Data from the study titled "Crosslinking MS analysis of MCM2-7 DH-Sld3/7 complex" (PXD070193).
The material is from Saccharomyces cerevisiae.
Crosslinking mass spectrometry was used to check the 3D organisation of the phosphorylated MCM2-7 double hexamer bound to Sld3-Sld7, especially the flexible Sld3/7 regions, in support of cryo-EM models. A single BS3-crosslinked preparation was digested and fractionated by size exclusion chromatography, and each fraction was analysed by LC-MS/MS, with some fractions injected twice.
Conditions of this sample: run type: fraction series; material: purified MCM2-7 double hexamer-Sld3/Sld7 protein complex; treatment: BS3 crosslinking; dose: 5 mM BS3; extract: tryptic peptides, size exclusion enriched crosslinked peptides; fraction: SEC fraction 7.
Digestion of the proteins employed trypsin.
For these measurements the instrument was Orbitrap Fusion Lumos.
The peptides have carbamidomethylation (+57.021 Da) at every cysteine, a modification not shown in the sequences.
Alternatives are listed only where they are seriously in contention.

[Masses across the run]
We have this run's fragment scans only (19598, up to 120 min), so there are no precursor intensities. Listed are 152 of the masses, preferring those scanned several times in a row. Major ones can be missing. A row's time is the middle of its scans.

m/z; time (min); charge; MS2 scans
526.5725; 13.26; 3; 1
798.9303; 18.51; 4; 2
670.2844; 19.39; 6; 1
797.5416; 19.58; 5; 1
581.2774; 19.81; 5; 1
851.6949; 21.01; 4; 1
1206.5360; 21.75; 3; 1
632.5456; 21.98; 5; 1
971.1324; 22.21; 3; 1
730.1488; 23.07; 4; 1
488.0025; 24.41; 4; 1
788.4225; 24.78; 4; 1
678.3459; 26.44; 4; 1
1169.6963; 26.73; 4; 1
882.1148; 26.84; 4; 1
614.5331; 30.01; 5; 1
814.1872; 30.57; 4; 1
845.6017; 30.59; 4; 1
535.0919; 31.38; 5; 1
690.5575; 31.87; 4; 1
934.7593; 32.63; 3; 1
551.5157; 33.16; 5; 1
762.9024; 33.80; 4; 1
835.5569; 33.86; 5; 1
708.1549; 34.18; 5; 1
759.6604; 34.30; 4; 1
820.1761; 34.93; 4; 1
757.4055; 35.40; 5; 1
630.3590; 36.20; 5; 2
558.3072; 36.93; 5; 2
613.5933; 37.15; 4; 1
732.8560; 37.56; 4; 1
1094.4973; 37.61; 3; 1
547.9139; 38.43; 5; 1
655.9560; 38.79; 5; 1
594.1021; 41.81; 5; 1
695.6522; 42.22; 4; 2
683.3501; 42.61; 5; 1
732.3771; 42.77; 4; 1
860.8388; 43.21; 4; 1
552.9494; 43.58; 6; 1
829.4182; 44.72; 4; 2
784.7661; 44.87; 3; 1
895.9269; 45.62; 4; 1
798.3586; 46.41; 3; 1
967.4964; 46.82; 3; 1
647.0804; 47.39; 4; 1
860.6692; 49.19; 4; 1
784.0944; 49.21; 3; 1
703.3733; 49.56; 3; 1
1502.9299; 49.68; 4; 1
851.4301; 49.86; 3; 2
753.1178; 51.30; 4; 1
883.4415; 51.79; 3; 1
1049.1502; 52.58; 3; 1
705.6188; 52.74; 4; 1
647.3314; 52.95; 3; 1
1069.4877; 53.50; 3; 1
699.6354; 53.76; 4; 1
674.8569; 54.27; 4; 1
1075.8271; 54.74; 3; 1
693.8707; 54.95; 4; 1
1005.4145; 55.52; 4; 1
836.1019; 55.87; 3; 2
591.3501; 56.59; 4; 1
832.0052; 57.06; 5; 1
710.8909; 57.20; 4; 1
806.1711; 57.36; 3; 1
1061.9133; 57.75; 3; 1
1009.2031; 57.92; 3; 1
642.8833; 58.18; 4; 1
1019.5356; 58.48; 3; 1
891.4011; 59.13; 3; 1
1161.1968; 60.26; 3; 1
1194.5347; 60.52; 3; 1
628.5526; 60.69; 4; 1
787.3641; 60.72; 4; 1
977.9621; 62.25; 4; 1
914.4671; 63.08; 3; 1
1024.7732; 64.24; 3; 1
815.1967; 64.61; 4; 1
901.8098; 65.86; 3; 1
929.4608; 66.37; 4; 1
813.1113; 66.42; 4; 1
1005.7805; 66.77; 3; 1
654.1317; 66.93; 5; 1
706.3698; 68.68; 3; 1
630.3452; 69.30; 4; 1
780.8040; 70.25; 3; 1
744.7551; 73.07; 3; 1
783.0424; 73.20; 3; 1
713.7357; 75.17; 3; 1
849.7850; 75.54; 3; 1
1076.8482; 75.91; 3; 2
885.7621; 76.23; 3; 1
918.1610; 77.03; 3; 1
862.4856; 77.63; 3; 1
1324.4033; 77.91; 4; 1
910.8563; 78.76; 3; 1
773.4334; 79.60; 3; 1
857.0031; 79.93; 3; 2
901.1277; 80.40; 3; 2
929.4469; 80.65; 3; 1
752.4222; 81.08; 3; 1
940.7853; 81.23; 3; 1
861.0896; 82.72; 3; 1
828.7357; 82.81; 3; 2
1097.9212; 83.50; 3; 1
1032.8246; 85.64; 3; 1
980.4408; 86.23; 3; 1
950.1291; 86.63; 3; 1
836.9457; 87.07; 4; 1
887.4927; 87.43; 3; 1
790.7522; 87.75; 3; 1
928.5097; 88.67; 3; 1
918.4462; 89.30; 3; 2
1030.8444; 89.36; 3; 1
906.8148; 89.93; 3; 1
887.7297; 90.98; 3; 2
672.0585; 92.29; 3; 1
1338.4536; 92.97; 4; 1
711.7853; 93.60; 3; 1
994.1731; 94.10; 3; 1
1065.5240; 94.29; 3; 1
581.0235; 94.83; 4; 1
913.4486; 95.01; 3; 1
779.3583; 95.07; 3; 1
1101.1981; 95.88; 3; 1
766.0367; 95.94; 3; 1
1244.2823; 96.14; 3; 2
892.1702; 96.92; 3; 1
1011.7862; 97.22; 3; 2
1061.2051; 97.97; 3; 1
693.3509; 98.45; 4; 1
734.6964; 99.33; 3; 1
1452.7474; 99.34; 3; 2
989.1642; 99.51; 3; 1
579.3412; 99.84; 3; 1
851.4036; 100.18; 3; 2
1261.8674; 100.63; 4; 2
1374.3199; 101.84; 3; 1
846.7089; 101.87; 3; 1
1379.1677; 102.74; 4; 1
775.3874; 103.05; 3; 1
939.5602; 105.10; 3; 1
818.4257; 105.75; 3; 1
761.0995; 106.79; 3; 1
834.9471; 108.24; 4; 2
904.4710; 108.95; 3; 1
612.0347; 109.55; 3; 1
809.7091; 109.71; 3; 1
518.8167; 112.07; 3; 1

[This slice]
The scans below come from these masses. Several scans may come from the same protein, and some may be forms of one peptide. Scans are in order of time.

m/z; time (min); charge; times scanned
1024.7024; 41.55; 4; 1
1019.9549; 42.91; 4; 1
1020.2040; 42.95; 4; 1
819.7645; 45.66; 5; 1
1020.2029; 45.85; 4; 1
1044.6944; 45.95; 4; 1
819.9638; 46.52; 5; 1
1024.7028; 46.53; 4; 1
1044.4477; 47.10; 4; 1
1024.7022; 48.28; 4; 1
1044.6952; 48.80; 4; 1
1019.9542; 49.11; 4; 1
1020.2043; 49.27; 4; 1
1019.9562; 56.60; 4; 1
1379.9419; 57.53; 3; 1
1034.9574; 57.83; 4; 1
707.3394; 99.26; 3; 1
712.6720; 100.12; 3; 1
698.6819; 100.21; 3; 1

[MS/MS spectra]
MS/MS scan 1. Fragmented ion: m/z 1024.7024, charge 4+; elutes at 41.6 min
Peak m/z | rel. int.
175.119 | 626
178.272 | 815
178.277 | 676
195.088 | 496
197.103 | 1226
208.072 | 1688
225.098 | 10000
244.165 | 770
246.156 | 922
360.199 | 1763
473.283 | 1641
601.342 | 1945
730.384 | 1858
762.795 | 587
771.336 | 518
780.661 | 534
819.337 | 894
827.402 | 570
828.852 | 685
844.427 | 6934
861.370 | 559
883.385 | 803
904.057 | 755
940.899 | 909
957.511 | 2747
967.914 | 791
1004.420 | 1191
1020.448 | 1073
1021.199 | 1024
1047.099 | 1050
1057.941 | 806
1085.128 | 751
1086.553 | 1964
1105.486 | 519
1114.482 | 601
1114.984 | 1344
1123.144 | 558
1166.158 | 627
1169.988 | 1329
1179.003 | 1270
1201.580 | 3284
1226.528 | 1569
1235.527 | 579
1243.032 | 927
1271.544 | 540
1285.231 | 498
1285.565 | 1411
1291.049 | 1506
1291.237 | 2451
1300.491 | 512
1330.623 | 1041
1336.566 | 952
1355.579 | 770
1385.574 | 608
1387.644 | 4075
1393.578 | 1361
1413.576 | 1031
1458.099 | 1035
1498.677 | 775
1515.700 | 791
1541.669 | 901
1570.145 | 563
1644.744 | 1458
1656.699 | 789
Possible identities: {"SHPENDEDREGEELKN(deam)NGESAIEQGEDEINEQLNAR": 0.55, "SHPENDEDREGEELKNN(deam)GESAIEQGEDEINEQLNAR": 0.40}
Same sequence; the site is what is uncertain.
Marked peaks for the first candidate:
- 175.119: y1
- 246.156: y2
- 360.199: y3
- 473.283: y4
- 601.342: y5
- 730.384: y6
- 844.427: y7
- 957.511: y8
- 1086.553: y9
- 1201.580: y10
- 1330.623: y11
- 1387.644: y12
- 1515.700: y13
- 1644.744: y14
- 1291.237: y34+++
- 225.098: b2
- 762.795: b13++
- 819.337: b14++
- 883.385: b15++
- 940.899: b16++
- 1169.988: b21++
- 1226.528: b22++
- 1291.049: b23++
- 1570.145: b28++
- 1047.099: b28+++
- 827.402: y7-NH3
- 1498.677: y13-NH3
- 197.103: a2
- 1020.448: prec-NH3++++

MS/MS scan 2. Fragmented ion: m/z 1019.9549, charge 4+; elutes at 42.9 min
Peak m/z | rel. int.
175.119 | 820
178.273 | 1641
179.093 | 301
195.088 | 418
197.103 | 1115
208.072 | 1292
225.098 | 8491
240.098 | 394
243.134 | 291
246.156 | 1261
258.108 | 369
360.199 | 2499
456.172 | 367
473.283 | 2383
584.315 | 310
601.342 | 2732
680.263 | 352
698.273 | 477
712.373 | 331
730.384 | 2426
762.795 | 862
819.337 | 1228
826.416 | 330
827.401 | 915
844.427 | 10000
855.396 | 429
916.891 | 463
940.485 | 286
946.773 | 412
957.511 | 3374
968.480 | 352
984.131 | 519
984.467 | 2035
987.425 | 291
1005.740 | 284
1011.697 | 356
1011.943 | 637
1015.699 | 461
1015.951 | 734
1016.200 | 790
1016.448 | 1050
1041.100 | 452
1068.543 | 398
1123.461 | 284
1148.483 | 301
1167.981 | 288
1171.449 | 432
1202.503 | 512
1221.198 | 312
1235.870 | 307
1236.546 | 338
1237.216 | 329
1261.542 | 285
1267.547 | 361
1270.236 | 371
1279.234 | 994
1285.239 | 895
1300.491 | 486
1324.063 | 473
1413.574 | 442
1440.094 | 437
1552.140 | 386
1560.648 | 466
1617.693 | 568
Possible identities: {"SHPENDEDREGEELKNNGESAIEQGEDE(-h2o)INEQLNAR": 0.15, "SHPENDEDREGEELKNNGESAIEQGED(-h2o)EINEQLNAR": 0.05, "SHPENDEDREGEELKNNGES(-h2o)AIEQGEDEINEQLNAR": 0.05}
Same sequence; the site is what is uncertain.
Marked peaks for the first candidate:
- 175.119: y1
- 246.156: y2
- 360.199: y3
- 473.283: y4
- 601.342: y5
- 730.384: y6
- 844.427: y7
- 957.511: y8
- 1068.543: y9
- 225.098: b2
- 680.263: b6
- 698.273: b12++
- 762.795: b13++
- 819.337: b14++
- 1560.648: b28++
- 584.315: y5-NH3
- 712.373: y6-H2O
- 826.416: y7-H2O
- 827.401: y7-NH3
- 940.485: y8-NH3
- 1552.140: b28-NH3++
- 197.103: a2
- 1015.699: prec-NH3++++
- 240.098: internal-EQ-H2O
- 243.134: internal-EL
- 258.108: internal-EQ
- 456.172: internal-PEND
- 1015.951: prec-NH3++++ isotope
- 1016.200: prec-NH3++++ 2nd isotope
- 1016.448: prec-NH3++++ 3rd isotope

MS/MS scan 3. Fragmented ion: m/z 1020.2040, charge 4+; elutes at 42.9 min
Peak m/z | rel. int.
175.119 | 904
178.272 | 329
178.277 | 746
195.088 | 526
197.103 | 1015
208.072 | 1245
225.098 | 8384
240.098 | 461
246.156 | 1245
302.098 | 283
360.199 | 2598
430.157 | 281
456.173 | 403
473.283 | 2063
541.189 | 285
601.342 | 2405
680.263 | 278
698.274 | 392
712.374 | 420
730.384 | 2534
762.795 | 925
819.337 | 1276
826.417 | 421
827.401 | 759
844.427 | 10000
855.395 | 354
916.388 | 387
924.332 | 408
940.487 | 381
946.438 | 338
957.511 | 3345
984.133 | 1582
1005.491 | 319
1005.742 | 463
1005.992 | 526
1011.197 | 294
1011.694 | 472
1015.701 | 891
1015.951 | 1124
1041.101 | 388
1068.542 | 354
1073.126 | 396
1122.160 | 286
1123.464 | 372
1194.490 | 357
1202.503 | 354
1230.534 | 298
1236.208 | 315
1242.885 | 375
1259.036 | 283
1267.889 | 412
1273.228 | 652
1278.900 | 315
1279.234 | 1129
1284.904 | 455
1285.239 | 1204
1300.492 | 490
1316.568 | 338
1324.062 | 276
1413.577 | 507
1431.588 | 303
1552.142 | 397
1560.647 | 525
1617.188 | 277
Possible identities: {"SHPENDEDREGEELKN(-nh3)NGESAIEQGEDEINEQLNAR": 0.20, "SHPENDEDREGEELKNN(-nh3)GESAIEQGEDEINEQLNAR": 0.20}
Same sequence; the site is what is uncertain.
Marked peaks for the first candidate:
- 175.119: y1
- 246.156: y2
- 360.199: y3
- 473.283: y4
- 601.342: y5
- 730.384: y6
- 844.427: y7
- 957.511: y8
- 1285.239: y34+++
- 225.098: b2
- 680.263: b6
- 924.332: b8
- 698.274: b12++
- 762.795: b13++
- 819.337: b14++
- 1041.101: b28+++
- 1202.503: b32+++
- 712.374: y6-H2O
- 826.417: y7-H2O
- 827.401: y7-NH3
- 940.487: y8-NH3
- 1068.542: y9-H2O
- 1552.142: b28-H2O++
- 197.103: a2
- 1015.701: prec-H2O++++
- 1015.951: prec-NH3++++
- 302.098: internal-GED
- 430.157: internal-QGED
- 456.173: internal-PEND

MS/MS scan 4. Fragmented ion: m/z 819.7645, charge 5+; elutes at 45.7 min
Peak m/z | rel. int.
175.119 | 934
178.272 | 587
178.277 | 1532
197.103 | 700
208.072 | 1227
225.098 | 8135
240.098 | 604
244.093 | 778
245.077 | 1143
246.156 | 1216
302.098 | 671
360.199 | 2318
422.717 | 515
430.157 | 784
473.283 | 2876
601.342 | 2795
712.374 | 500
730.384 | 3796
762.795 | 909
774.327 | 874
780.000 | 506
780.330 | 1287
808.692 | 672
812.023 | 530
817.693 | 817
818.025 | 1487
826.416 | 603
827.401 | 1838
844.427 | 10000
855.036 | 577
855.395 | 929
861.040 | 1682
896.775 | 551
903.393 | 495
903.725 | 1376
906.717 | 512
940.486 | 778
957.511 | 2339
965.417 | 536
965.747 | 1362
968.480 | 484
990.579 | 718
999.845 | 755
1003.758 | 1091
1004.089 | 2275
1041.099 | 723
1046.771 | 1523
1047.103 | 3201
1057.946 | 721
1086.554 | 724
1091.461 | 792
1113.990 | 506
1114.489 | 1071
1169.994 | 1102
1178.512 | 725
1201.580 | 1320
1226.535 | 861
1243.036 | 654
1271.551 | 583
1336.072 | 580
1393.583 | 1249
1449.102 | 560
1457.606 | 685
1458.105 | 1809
Possible identities: {"SHPENDEDREGEELKNNGESAIEQGEDEINEQLNAR": 0.90}
Marked peaks:
- 175.119: y1
- 246.156: y2
- 360.199: y3
- 473.283: y4
- 601.342: y5
- 730.384: y6
- 844.427: y7
- 422.717: y7++
- 957.511: y8
- 1086.554: y9
- 1201.580: y10
- 225.098: b2
- 762.795: b13++
- 780.000: b21+++
- 817.693: b22+++
- 903.393: b24+++
- 965.417: b26+++
- 1003.758: b27+++
- 1046.771: b28+++
- 712.374: y6-H2O
- 826.416: y7-H2O
- 827.401: y7-NH3
- 940.486: y8-NH3
- 197.103: a2
- 244.093: internal-EN
- 245.077: internal-DE
- 302.098: internal-GED
- 430.157: internal-QGED
- 780.330: b21+++ isotope
- 818.025: b22+++ isotope
- 903.725: b24+++ isotope
- 965.747: b26+++ isotope
- 1004.089: b27+++ isotope
- 1047.103: b28+++ isotope

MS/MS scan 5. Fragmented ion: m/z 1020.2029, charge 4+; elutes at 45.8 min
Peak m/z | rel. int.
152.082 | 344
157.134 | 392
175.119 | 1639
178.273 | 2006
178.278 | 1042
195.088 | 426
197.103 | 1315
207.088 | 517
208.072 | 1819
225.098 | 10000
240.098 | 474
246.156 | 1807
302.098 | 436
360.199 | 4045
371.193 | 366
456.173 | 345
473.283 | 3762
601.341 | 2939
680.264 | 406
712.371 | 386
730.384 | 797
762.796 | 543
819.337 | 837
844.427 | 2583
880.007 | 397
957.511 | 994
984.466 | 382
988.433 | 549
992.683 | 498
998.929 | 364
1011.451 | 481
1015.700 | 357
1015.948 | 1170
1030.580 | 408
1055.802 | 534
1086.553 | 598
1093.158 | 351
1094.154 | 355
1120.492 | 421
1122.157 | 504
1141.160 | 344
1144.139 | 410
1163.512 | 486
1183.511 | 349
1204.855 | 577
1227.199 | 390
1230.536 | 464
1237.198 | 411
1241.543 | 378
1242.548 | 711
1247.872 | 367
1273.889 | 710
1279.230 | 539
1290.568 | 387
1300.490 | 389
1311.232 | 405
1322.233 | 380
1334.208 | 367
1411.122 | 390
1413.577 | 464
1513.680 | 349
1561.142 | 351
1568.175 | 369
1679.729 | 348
Possible identities: {"SHPENDEDREGEELKNN(-nh3)GESAIEQGEDEINEQLNAR": 0.15, "SHPENDEDREGEELKN(-nh3)NGESAIEQGEDEINEQLNAR": 0.15, "SHPENDEDREGEELKNNGESAIEQ(-nh3)GEDEINEQLNAR": 0.05}
Same sequence; the site is what is uncertain.
Marked peaks for the first candidate:
- 175.119: y1
- 246.156: y2
- 360.199: y3
- 473.283: y4
- 601.341: y5
- 730.384: y6
- 844.427: y7
- 957.511: y8
- 1086.553: y9
- 225.098: b2
- 680.264: b6
- 762.796: b13++
- 819.337: b14++
- 1561.142: b28++
- 712.371: y6-H2O
- 207.088: b2-H2O
- 197.103: a2
- 1015.700: prec-H2O++++
- 1015.948: prec-NH3++++
- 302.098: internal-GED
- 371.193: internal-IEQ
- 456.173: internal-PEND

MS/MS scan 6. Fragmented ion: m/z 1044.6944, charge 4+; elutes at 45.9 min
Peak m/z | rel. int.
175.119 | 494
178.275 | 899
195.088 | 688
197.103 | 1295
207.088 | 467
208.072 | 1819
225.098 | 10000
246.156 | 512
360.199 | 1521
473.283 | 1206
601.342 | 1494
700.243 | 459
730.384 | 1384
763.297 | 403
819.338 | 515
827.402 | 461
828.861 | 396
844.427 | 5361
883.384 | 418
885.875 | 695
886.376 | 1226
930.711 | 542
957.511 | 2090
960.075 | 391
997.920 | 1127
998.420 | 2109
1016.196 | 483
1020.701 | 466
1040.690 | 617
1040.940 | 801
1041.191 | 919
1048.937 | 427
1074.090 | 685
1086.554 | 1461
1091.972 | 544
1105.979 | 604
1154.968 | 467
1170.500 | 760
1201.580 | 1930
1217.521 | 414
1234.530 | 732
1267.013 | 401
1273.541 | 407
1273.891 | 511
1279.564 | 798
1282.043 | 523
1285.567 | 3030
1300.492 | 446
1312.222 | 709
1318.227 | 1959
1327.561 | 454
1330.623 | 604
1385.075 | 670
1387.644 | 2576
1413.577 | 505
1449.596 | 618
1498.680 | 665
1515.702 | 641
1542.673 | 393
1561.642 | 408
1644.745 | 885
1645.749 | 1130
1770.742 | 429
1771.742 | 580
Relative to scan 4, this peptide measures about 80.96 Da heavier. Recurring here: scan 4's y3, y4, y5, y6, y7, y8, y9 and y10.
Possible identities: {"SHPENDEDREGEELKNN(deam)GES(ph)AIEQGEDEINEQLNAR": 0.80, "SHPENDEDREGEELKN(deam)NGES(ph)AIEQGEDEINEQLNAR": 0.10}
Marked peaks for the first candidate:
- 175.119: y1
- 246.156: y2
- 360.199: y3
- 473.283: y4
- 601.342: y5
- 730.384: y6
- 844.427: y7
- 957.511: y8
- 1086.554: y9
- 1201.580: y10
- 1330.623: y11
- 1387.644: y12
- 1515.702: y13
- 1644.745: y14
- 225.098: b2
- 819.338: b14++
- 883.384: b15++
- 997.920: b17++
- 827.402: y7-NH3
- 1498.680: y13-NH3
- 207.088: b2-H2O
- 1217.521: b22-H3PO4++
- 1282.043: b23-H3PO4++
- 197.103: a2
- 700.243: internal-PENDED
- 998.420: b17++ isotope
- 1645.749: y14 isotope

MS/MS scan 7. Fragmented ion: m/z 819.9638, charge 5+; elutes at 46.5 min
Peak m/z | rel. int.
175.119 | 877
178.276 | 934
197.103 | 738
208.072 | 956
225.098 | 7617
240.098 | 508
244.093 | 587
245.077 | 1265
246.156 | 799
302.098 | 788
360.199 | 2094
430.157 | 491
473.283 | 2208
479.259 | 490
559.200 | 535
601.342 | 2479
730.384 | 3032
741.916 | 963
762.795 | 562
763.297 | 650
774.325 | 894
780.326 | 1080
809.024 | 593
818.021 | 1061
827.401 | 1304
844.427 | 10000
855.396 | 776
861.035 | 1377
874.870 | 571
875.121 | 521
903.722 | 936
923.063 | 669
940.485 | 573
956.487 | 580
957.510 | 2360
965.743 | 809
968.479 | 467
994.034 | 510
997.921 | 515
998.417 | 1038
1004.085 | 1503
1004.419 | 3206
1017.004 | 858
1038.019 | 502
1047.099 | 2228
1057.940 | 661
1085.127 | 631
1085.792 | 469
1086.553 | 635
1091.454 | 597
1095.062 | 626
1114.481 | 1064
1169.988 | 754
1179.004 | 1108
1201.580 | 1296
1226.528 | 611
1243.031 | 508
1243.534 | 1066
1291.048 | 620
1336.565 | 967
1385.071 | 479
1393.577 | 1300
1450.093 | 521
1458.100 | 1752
Compared with scan 4, this peptide measures about 1.00 Da heavier. Shared peaks include that scan's y3, y4, y5, y6, y7, y8, y9 and y10. Shifted by that mass, divided by the ion's charge: that scan's b21+++ to 780.326, b22+++ to 818.021, b24+++ to 903.722, b26+++ to 965.743, b27+++ to 1004.085.
Possible identities: {"SHPENDEDREGEELKNN(deam)GESAIEQGEDEINEQLNAR": 0.70, "SHPENDEDREGEELKN(deam)NGESAIEQGEDEINEQLNAR": 0.15}
Same sequence; the site is what is uncertain.
Marked peaks for the first candidate:
- 175.119: y1
- 246.156: y2
- 360.199: y3
- 473.283: y4
- 601.342: y5
- 730.384: y6
- 844.427: y7
- 957.510: y8
- 479.259: y8++
- 1086.553: y9
- 1201.580: y10
- 225.098: b2
- 762.795: b13++
- 997.921: b17++
- 1169.988: b21++
- 780.326: b21+++
- 1226.528: b22++
- 818.021: b22+++
- 1291.048: b23++
- 861.035: b23+++
- 903.722: b24+++
- 965.743: b26+++
- 1004.085: b27+++
- 1047.099: b28+++
- 827.401: y7-NH3
- 940.485: y8-NH3
- 874.870: b15-NH3++
- 197.103: a2
- 244.093: internal-EN
- 245.077: internal-DE
- 302.098: internal-N(deam)GE
- 430.157: internal-QGED
- 763.297: b13++ isotope
- 998.417: b17++ isotope
- 1004.419: b27+++ isotope

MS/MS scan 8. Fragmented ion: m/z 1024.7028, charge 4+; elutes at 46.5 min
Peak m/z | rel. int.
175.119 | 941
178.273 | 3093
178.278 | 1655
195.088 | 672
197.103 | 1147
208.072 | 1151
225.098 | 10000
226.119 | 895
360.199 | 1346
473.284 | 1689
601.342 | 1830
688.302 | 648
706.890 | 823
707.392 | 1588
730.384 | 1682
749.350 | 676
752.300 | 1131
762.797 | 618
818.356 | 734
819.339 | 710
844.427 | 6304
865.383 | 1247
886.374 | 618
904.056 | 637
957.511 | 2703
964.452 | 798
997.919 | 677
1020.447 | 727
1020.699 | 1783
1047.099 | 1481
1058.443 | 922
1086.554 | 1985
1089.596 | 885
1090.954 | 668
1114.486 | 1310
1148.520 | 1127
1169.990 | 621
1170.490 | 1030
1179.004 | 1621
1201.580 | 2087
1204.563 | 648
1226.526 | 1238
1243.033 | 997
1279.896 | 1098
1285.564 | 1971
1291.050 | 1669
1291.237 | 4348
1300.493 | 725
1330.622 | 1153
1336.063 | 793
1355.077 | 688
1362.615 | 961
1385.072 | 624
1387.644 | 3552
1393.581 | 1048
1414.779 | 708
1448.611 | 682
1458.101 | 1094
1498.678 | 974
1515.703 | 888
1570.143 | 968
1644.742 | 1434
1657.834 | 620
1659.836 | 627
Compared with scan 4, the neutral mass is about 1.00 Da heavier. Recurring here: that scan's y3, y4, y5, y6, y7, y8, y9 and y10. Shifted by that mass, divided by the ion's charge: that scan's b28+++ to 1047.099.
Possible identities: {"SHPENDEDREGEELKNN(deam)GESAIEQGEDEINEQLNAR": 0.80, "SHPENDEDREGEELKN(deam)NGESAIEQGEDEINEQLNAR": 0.15}
Same sequence; the site is what is uncertain.
Marked peaks for the first candidate:
- 175.119: y1
- 360.199: y3
- 473.284: y4
- 601.342: y5
- 730.384: y6
- 844.427: y7
- 957.511: y8
- 1086.554: y9
- 1201.580: y10
- 1330.622: y11
- 1387.644: y12
- 1515.703: y13
- 1644.742: y14
- 1291.237: y34+++
- 225.098: b2
- 762.797: b13++
- 819.339: b14++
- 997.919: b17++
- 1090.954: b19++
- 1169.990: b21++
- 1226.526: b22++
- 1291.050: b23++
- 1355.077: b24++
- 1570.143: b28++
- 1047.099: b28+++
- 1498.678: y13-NH3
- 749.350: y13-H2O++
- 197.103: a2
- 1020.447: prec-NH3++++
- 1020.699: prec-NH3++++ isotope
- 1170.490: b21++ isotope

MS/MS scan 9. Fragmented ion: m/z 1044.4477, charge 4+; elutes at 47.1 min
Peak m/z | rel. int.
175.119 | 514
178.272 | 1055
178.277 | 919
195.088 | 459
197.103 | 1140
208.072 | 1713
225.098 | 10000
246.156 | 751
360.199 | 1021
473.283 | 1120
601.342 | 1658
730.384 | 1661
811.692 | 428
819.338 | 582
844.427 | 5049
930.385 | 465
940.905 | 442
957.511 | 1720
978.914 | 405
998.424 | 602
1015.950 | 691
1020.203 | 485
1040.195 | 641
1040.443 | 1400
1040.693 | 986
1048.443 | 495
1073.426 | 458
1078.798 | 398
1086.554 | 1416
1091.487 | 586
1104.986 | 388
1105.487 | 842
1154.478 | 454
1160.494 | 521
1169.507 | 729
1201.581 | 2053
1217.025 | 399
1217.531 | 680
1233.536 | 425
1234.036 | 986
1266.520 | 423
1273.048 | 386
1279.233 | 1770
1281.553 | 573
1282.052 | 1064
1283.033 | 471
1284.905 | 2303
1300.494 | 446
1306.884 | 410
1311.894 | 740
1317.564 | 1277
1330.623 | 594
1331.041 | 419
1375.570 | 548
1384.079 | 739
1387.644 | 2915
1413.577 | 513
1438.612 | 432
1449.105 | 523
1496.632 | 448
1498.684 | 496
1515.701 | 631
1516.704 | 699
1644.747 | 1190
Relative to scan 4, the neutral mass is about 79.98 Da heavier. Shared peaks include that scan's y3, y4, y5, y6, y7, y8, y9 and y10. Shifted by that mass, divided by the ion's charge: that scan's b28+++ to 1073.426.
Possible identities: {"SHPENDEDREGEELKNNGES(ph)AIEQGEDEINEQLNAR": 0.99}
Marked peaks:
- 175.119: y1
- 246.156: y2
- 360.199: y3
- 473.283: y4
- 601.342: y5
- 730.384: y6
- 844.427: y7
- 957.511: y8
- 1086.554: y9
- 1201.581: y10
- 1330.623: y11
- 1387.644: y12
- 1515.701: y13
- 1644.747: y14
- 1317.564: y34+++
- 225.098: b2
- 819.338: b14++
- 1073.426: b28+++
- 1498.684: y13-NH3
- 1160.494: b21-H3PO4++
- 1217.025: b22-H3PO4++
- 1281.553: b23-H3PO4++
- 1438.612: b26-H3PO4++
- 197.103: a2
- 1040.195: prec-NH3++++
- 1040.443: prec-NH3++++ isotope
- 1040.693: prec-NH3++++ 2nd isotope
- 1217.531: b22-H3PO4++ isotope
- 1282.052: b23-H3PO4++ isotope
- 1516.704: y13 isotope

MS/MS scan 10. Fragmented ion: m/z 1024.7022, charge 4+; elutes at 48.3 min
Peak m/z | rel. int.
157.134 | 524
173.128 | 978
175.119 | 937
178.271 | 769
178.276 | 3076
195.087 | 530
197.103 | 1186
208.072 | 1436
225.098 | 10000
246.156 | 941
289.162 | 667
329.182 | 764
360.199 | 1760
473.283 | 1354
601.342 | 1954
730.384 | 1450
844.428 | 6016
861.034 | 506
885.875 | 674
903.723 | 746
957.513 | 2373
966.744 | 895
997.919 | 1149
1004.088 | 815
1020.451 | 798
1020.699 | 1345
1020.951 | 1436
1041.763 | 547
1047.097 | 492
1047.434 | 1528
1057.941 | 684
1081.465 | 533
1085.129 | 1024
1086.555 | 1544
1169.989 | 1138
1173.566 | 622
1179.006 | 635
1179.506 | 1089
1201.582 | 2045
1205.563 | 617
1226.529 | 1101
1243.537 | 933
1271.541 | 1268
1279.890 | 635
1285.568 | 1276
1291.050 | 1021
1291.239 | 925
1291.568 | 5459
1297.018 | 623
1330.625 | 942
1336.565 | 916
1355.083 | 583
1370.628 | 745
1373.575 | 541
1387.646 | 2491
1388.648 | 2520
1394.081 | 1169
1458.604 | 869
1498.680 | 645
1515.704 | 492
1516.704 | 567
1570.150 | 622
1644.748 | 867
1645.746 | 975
Relative to scan 4, this peptide measures about 0.99 Da heavier. Recurring here: scan 4's y3, y4, y5, y6, y7, y8, y9 and y10. Shifted by that mass, divided by the ion's charge: scan 4's b24+++ to 903.723, b27+++ to 1004.088, b28+++ to 1047.097.
Possible identities: {"SHPENDEDREGEELKNN(deam)GESAIEQGEDEINEQLNAR": 0.50, "SHPENDEDREGEELKN(deam)NGESAIEQGEDEINEQLNAR": 0.10, "SHPEN(deam)DEDREGEELKNNGESAIEQGEDEINEQLNAR": 0.10}
Same sequence; the site is what is uncertain.
Marked peaks for the first candidate:
- 175.119: y1
- 246.156: y2
- 360.199: y3
- 473.283: y4
- 601.342: y5
- 730.384: y6
- 844.428: y7
- 957.513: y8
- 1086.555: y9
- 1201.582: y10
- 1330.625: y11
- 1387.646: y12
- 1515.704: y13
- 1644.748: y14
- 1291.239: y34+++
- 225.098: b2
- 997.919: b17++
- 1169.989: b21++
- 1226.529: b22++
- 1291.050: b23++
- 861.034: b23+++
- 1355.083: b24++
- 903.723: b24+++
- 1004.088: b27+++
- 1570.150: b28++
- 1047.097: b28+++
- 1370.628: y12-NH3
- 1498.680: y13-NH3
- 197.103: a2
- 1020.451: prec-NH3++++
- 1020.699: prec-NH3++++ isotope
- 1020.951: prec-NH3++++ 2nd isotope
- 1047.434: b28+++ isotope
- 1388.648: y12 isotope
- 1516.704: y13 isotope
- 1645.746: y14 isotope

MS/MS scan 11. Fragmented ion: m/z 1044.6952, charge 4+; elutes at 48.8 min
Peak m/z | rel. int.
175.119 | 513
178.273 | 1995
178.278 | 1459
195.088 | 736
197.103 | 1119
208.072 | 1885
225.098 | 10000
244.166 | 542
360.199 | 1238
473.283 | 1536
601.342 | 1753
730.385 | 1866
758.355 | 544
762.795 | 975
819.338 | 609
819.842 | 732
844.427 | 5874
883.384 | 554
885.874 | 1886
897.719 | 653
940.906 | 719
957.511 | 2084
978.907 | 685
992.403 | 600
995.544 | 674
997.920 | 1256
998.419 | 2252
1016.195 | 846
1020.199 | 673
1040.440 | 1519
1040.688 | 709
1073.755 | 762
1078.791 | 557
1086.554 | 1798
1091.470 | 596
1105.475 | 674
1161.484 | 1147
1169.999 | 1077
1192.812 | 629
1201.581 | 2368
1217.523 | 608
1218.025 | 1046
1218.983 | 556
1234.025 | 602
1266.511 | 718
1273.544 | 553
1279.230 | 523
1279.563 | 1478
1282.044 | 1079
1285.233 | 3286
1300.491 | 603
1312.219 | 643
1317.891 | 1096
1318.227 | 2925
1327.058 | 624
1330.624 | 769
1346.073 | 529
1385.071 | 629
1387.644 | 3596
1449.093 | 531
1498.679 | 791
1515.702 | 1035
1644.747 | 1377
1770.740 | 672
Compared with scan 9, this peptide measures about 0.99 Da heavier. The peaks in common include that scan's y7, y8, y9, y10, y11, y12, y13 and y14. Shifted by that mass, divided by the ion's charge: scan 9's b28+++ to 1073.755, y34+++ to 1317.891.
Possible identities: {"SHPENDEDREGEELKNN(deam)GES(ph)AIEQGEDEINEQLNAR": 0.70, "SHPENDEDREGEELKN(deam)NGES(ph)AIEQGEDEINEQLNAR": 0.20}
Marked peaks for the first candidate:
- 175.119: y1
- 360.199: y3
- 473.283: y4
- 601.342: y5
- 730.385: y6
- 844.427: y7
- 957.511: y8
- 1086.554: y9
- 1201.581: y10
- 1330.624: y11
- 1387.644: y12
- 1515.702: y13
- 758.355: y13++
- 1644.747: y14
- 1091.470: y19++
- 1317.891: y34+++
- 225.098: b2
- 762.795: b13++
- 819.338: b14++
- 883.384: b15++
- 997.920: b17++
- 992.403: b26+++
- 1073.755: b28+++
- 1498.679: y13-NH3
- 1217.523: b22-H3PO4++
- 1282.044: b23-H3PO4++
- 1346.073: b24-H3PO4++
- 197.103: a2
- 1020.199: prec-H3PO4++++
- 1040.440: prec-NH3++++
- 819.842: b14++ isotope
- 998.419: b17++ isotope
- 1040.688: prec-NH3++++ isotope
- 1218.025: b22-H3PO4++ isotope
- 1318.227: y34+++ isotope

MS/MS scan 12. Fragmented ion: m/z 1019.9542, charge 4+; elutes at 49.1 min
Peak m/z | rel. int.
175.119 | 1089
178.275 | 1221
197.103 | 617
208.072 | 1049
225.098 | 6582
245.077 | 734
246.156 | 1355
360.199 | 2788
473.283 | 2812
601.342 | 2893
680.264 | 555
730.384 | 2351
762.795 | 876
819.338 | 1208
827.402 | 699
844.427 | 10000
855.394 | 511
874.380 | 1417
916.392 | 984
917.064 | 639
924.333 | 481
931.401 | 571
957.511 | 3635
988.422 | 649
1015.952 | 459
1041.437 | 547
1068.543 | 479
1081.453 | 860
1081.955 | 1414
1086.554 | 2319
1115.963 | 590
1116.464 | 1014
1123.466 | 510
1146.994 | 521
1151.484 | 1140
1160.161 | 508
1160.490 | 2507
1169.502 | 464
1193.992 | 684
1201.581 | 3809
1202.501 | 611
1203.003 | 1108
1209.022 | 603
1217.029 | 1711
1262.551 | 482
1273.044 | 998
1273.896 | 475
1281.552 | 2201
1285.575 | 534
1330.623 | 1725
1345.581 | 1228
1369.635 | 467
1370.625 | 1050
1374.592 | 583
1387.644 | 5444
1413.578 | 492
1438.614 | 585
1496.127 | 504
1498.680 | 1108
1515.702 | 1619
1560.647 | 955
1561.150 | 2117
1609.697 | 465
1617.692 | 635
Possible identities: no reliable match

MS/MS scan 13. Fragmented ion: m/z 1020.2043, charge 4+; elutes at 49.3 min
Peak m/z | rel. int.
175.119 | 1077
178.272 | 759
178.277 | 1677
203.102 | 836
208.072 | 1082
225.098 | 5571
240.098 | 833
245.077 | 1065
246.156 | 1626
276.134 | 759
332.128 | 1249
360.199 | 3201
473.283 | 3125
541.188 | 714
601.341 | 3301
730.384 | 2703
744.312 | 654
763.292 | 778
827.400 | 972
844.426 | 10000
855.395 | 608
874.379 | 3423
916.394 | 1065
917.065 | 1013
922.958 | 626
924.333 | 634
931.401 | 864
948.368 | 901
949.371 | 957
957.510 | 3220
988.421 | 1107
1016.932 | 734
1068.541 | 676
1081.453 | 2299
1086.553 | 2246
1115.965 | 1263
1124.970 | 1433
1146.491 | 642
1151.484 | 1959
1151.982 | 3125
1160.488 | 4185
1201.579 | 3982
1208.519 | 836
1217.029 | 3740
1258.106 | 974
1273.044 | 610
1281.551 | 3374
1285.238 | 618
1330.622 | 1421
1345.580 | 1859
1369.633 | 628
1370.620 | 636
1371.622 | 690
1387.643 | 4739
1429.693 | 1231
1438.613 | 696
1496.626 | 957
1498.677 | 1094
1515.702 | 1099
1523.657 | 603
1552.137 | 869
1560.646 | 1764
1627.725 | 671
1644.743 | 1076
Possible identities: {"SHPENDEDREGEELKN(-nh3)NGESAIEQGEDEINEQLNAR": 0.15, "SHPENDEDREGEELKNN(-nh3)GESAIEQGEDEINEQLNAR": 0.15}
Same sequence; the site is what is uncertain.
Marked peaks for the first candidate:
- 175.119: y1
- 246.156: y2
- 360.199: y3
- 473.283: y4
- 601.341: y5
- 730.384: y6
- 844.426: y7
- 957.510: y8
- 1086.553: y9
- 1201.579: y10
- 1330.622: y11
- 1387.643: y12
- 1515.702: y13
- 1644.743: y14
- 1285.238: y34+++
- 225.098: b2
- 924.333: b8
- 1496.626: b27++
- 827.400: y7-NH3
- 1068.541: y9-H2O
- 1369.633: y12-H2O
- 1370.620: y12-NH3
- 1498.677: y13-NH3
- 1627.725: y14-NH3
- 874.379: b15-H2O++
- 1151.982: b21-H2O++
- 1208.519: b22-H2O++
- 1273.044: b23-H2O++
- 1552.137: b28-H2O++
- 245.077: internal-DE
- 1371.622: y12-NH3 isotope

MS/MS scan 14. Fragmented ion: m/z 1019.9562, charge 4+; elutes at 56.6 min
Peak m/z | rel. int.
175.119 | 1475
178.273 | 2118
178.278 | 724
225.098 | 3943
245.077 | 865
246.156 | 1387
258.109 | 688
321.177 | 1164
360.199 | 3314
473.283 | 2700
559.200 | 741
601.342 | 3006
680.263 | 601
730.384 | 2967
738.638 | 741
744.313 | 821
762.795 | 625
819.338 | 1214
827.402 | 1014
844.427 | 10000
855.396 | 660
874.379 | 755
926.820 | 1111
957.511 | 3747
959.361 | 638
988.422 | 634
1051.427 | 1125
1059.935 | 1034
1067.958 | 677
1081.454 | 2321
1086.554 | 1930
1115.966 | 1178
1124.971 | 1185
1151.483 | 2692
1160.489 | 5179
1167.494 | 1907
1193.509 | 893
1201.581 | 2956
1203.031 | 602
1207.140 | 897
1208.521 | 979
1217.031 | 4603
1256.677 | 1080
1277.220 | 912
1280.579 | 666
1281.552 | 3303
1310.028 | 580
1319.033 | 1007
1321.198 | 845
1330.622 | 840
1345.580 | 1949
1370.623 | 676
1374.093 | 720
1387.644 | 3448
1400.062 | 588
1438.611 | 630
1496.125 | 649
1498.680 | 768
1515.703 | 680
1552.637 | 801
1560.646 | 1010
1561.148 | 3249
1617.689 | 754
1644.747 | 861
Possible identities: no reliable match

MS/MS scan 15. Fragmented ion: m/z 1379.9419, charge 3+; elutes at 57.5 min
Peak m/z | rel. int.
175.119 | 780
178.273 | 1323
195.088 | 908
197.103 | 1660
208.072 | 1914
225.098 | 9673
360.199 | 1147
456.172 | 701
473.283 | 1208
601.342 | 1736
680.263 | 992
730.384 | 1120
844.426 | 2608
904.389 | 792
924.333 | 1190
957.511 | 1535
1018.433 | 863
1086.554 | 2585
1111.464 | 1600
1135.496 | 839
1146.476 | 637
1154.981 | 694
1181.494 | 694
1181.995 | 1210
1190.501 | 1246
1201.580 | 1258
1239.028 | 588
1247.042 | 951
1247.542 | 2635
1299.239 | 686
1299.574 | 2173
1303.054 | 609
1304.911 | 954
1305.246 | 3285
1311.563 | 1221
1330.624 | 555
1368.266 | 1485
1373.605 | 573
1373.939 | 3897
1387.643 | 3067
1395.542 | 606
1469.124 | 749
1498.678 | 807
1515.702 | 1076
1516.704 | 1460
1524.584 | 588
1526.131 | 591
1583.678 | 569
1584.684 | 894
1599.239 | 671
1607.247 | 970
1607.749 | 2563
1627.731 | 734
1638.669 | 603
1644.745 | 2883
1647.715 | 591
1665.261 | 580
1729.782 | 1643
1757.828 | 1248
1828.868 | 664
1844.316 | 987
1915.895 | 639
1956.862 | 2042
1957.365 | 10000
Possible identities: {"SHPENDEDREGEELK(ac)NNGESAIEQGEDEINEQLNAR selected as M+1": 0.99}
Marked peaks:
- 175.119: y1
- 360.199: y3
- 473.283: y4
- 601.342: y5
- 730.384: y6
- 844.426: y7
- 957.511: y8
- 1086.554: y9
- 1201.580: y10
- 1330.624: y11
- 1387.643: y12
- 1515.702: y13
- 1644.745: y14
- 1757.828: y15
- 1828.868: y16
- 1915.895: y17
- 1607.247: y28++
- 1956.862: y34++
- 1304.911: y34+++
- 225.098: b2
- 680.263: b6
- 924.333: b8
- 1395.542: b12
- 1524.584: b13
- 904.389: b15++
- 1018.433: b17++
- 1111.464: b19++
- 1154.981: b20++
- 1190.501: b21++
- 1247.042: b22++
- 1311.563: b23++
- 1526.131: b27++
- 1498.678: y13-NH3
- 1627.731: y14-NH3
- 1146.476: b20-NH3++
- 1181.494: b21-H2O++
- 1181.995: b21-NH3++
- 1303.054: b23-NH3++
- 197.103: a2
- 1373.605: prec-H2O+++
- 1373.939: prec-NH3+++
- 456.172: internal-PEND
- 1247.542: b22++ isotope
- 1305.246: y34+++ isotope
- 1516.704: y13 isotope
- 1607.749: y28++ isotope
- 1957.365: y34++ isotope

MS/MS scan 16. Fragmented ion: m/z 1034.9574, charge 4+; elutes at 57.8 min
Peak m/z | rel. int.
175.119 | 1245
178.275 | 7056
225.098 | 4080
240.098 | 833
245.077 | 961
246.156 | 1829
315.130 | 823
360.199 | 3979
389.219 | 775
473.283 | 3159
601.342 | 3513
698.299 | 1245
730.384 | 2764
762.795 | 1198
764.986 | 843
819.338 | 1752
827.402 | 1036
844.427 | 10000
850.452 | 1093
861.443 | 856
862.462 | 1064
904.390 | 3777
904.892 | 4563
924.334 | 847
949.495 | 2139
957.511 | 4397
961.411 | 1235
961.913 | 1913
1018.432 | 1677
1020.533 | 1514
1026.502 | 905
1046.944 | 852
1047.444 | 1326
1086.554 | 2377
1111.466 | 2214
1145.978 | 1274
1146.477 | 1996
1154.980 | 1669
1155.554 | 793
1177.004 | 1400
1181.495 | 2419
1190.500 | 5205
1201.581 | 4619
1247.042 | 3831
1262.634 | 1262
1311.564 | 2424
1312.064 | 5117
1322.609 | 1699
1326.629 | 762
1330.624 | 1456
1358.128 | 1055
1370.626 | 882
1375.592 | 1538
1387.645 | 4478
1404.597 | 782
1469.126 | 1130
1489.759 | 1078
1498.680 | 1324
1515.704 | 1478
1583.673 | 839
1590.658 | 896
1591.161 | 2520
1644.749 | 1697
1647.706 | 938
Relative to scan 4, the neutral mass is about 42.01 Da heavier. Recurring here: that scan's y3, y4, y5, y6, y7, y8, y9 and y10.
Possible identities: {"SHPENDEDREGEELK(ac)NNGESAIEQGEDEINEQLNAR": 0.90}
Marked peaks:
- 175.119: y1
- 246.156: y2
- 360.199: y3
- 473.283: y4
- 601.342: y5
- 730.384: y6
- 844.427: y7
- 957.511: y8
- 1086.554: y9
- 1201.581: y10
- 1330.624: y11
- 1387.645: y12
- 1515.704: y13
- 1644.749: y14
- 225.098: b2
- 924.334: b8
- 762.795: b13++
- 819.338: b14++
- 904.390: b15++
- 961.411: b16++
- 1018.432: b17++
- 1046.944: b18++
- 698.299: b18+++
- 1111.466: b19++
- 1154.980: b20++
- 1190.500: b21++
- 1247.042: b22++
- 1311.564: b23++
- 1375.592: b24++
- 1590.658: b28++
- 827.402: y7-NH3
- 1370.626: y12-NH3
- 1498.680: y13-NH3
- 1145.978: b20-H2O++
- 1146.477: b20-NH3++
- 1181.495: b21-H2O++
- 245.077: internal-DE
- 315.130: internal-EQG
- 904.892: b15++ isotope
- 961.913: b16++ isotope
- 1047.444: b18++ isotope
- 1312.064: b23++ isotope
- 1591.161: b28++ isotope

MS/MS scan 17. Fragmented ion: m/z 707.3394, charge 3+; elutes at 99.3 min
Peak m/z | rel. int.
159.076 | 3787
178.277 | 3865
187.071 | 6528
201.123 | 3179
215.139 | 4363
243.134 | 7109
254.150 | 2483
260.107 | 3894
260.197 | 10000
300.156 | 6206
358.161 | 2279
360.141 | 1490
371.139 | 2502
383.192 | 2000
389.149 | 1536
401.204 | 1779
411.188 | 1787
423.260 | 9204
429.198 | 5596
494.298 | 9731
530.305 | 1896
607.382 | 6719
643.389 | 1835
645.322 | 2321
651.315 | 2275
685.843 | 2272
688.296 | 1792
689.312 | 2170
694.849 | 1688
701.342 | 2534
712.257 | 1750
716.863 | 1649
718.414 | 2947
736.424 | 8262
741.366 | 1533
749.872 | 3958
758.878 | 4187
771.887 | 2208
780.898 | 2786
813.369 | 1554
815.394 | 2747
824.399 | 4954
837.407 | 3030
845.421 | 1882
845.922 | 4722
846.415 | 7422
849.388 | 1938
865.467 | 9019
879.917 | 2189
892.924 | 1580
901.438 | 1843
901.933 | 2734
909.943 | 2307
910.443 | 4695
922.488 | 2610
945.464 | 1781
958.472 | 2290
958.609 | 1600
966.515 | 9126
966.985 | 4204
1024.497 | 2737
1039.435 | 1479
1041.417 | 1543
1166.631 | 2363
Possible identities: {"ADLEMQIESLTEELAYLK plus an aluminium ion in place of three protons (+23.958 Da), site not determined": 0.90}
Marked peaks:
- 260.197: y2
- 423.260: y3
- 494.298: y4
- 607.382: y5
- 736.424: y6
- 865.467: y7
- 966.515: y8
- 1166.631: y10
- 716.863: y12++
- 780.898: y13++
- 846.415: y14++
- 645.322: y16+++
- 187.071: b2
- 300.156: b3
- 429.198: b4
- 688.296: b6
- 1041.417: b9
- 718.414: y6-H2O
- 651.315: y11-H2O++
- 771.887: y13-H2O++
- 837.407: y14-H2O++
- 901.933: y15-H2O++
- 958.472: y16-H2O++
- 411.188: b4-H2O
- 159.076: a2
- 401.204: a4
- 701.342: prec-H2O+++
- 201.123: internal-SL
- 215.139: internal-LT
- 243.134: internal-LE
- 260.107: internal-MQ
- 358.161: internal-DLE
- 360.141: internal-TEE
- 371.139: internal-EMQ-H2O
- 389.149: internal-EMQ

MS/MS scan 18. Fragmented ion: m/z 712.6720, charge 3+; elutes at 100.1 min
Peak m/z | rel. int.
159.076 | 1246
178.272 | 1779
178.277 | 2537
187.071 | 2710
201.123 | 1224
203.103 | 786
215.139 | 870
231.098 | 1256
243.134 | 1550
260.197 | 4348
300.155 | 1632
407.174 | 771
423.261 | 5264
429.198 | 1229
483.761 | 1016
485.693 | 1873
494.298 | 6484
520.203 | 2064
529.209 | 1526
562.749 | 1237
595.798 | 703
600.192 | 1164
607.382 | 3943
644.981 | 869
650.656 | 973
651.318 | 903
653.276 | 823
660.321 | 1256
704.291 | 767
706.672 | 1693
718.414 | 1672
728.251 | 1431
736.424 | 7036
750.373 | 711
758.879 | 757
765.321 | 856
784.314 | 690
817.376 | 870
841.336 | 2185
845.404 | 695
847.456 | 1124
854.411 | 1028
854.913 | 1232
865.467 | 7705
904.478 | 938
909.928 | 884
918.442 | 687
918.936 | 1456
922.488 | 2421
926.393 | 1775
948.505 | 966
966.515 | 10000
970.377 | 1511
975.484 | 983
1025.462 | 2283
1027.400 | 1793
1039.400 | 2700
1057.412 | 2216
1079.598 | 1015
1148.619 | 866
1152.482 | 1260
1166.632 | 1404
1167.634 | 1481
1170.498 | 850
Against scan 17, the neutral mass is about 16.00 Da heavier. Shared peaks include that scan's y2, y3, y4, y5, y6, y7, y8 and y10. Moved by the same mass, divided by the ion's charge: scan 17's b6 to 704.291, b9 to 1057.412, y14++ to 854.411.
Possible identities: {"ADLEM(ox)QIESLTEELAYLK + an aluminium ion in place of three protons (+23.958 Da) (site open)": 0.90}
Marked peaks:
- 260.197: y2
- 423.261: y3
- 494.298: y4
- 607.382: y5
- 736.424: y6
- 865.467: y7
- 966.515: y8
- 483.761: y8++
- 1079.598: y9
- 1166.632: y10
- 660.321: y11++
- 854.411: y14++
- 918.936: y15++
- 187.071: b2
- 300.155: b3
- 429.198: b4
- 704.291: b6
- 817.376: b7
- 970.377: b8
- 1057.412: b9
- 1170.498: b10
- 718.414: y6-H2O
- 847.456: y7-H2O
- 948.505: y8-H2O
- 1148.619: y10-H2O
- 651.318: y11-H2O++
- 845.404: y14-H2O++
- 909.928: y15-H2O++
- 1039.400: b9-H2O
- 1152.482: b10-H2O
- 159.076: a2
- 706.672: prec-H2O+++
- 201.123: internal-SL
- 203.103: internal-TE-CO
- 215.139: internal-LT
- 231.098: internal-TE
- 243.134: internal-LE
- 854.913: y14++ isotope
- 1167.634: y10 isotope

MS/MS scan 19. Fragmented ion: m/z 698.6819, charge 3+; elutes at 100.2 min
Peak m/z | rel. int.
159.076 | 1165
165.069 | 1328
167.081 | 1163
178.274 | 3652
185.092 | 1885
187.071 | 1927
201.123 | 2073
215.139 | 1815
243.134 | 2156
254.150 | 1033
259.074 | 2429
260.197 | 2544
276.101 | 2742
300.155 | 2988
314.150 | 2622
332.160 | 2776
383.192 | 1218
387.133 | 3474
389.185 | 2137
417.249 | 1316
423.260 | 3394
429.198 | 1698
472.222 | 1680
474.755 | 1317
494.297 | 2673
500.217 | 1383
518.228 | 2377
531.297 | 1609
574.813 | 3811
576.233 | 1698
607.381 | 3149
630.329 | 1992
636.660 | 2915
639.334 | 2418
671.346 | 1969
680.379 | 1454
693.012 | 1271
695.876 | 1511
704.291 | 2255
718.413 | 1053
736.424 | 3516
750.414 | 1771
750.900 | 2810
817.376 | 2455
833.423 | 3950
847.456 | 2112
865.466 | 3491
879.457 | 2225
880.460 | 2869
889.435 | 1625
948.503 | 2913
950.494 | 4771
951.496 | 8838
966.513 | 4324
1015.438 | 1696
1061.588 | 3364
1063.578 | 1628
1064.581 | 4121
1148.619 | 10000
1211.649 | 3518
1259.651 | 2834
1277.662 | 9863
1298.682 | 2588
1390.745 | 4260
Against scan 18, this peptide measures about 41.97 Da lighter. Recurring here: scan 18's b6, b7, y2, y3, y4, y5, y6 and y7. Moved by the same mass, divided by the ion's charge: that scan's y11++ to 639.334, y14++ to 833.423.
Possible identities: {"ADLEM(ox)QIESLT(-h2o)EELAYLK": 0.50, "ADLEM(ox)QIES(-h2o)LTEELAYLK": 0.25}
Same sequence; the site is what is uncertain.
Marked peaks for the first candidate:
- 260.197: y2
- 423.260: y3
- 494.297: y4
- 607.381: y5
- 736.424: y6
- 865.466: y7
- 948.503: y8
- 474.755: y8++
- 1061.588: y9
- 531.297: y9++
- 1148.619: y10
- 574.813: y10++
- 1277.662: y11
- 639.334: y11++
- 1390.745: y12
- 695.876: y12++
- 833.423: y14++
- 636.660: y16+++
- 187.071: b2
- 300.155: b3
- 429.198: b4
- 576.233: b5
- 704.291: b6
- 817.376: b7
- 718.413: y6-H2O
- 847.456: y7-H2O
- 1259.651: y11-H2O
- 630.329: y11-H2O++
- 750.900: y13-H2O++
- 889.435: y15-NH3++
- 1015.438: b9-H2O
- 159.076: a2
- 693.012: prec-NH3+++
- 201.123: internal-SL
- 215.139: internal-LE-CO
- 243.134: internal-LE
- 276.101: internal-M(ox)Q
- 389.185: internal-M(ox)QI
- 518.228: internal-LEM(ox)Q

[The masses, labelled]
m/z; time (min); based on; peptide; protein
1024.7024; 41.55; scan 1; SHPENDEDREGEELKN(deam)NGESAIEQGEDEINEQLNAR (site uncertain); MCM2
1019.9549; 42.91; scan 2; SHPENDEDREGEELKNNGESAIEQGEDE(-h2o)INEQLNAR (only a guess); MCM2, if the peptide is right
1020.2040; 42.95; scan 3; SHPENDEDREGEELKN(-nh3)NGESAIEQGEDEINEQLNAR (only a guess); MCM2, if the peptide is right
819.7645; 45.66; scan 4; SHPENDEDREGEELKNNGESAIEQGEDEINEQLNAR; MCM2
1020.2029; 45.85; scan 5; SHPENDEDREGEELKNN(-nh3)GESAIEQGEDEINEQLNAR (only a guess); MCM2, if the peptide is right
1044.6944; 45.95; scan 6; SHPENDEDREGEELKNN(deam)GES(ph)AIEQGEDEINEQLNAR (uncertain); MCM2
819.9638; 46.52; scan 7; SHPENDEDREGEELKNN(deam)GESAIEQGEDEINEQLNAR (site uncertain); MCM2
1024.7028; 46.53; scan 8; SHPENDEDREGEELKNN(deam)GESAIEQGEDEINEQLNAR (site uncertain); MCM2
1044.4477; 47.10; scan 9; SHPENDEDREGEELKNNGES(ph)AIEQGEDEINEQLNAR; MCM2
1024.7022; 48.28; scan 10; SHPENDEDREGEELKNN(deam)GESAIEQGEDEINEQLNAR (uncertain); MCM2, if the peptide is right
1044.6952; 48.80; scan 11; SHPENDEDREGEELKNN(deam)GES(ph)AIEQGEDEINEQLNAR (uncertain); MCM2
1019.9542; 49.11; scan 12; not assigned; -
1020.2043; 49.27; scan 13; SHPENDEDREGEELKN(-nh3)NGESAIEQGEDEINEQLNAR (only a guess); MCM2, if the peptide is right
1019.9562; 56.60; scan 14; not assigned; -
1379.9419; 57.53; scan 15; SHPENDEDREGEELK(ac)NNGESAIEQGEDEINEQLNAR selected as M+1; MCM2
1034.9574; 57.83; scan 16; SHPENDEDREGEELK(ac)NNGESAIEQGEDEINEQLNAR; MCM2
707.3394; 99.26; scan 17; ADLEMQIESLTEELAYLK and an aluminium ion in place of three protons (+23.958 Da), position not fixed by the fragments; -
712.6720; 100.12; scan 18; ADLEM(ox)QIESLTEELAYLK + an aluminium ion in place of three protons (+23.958 Da) (site open); -
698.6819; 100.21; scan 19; ADLEM(ox)QIESLT(-h2o)EELAYLK (uncertain); -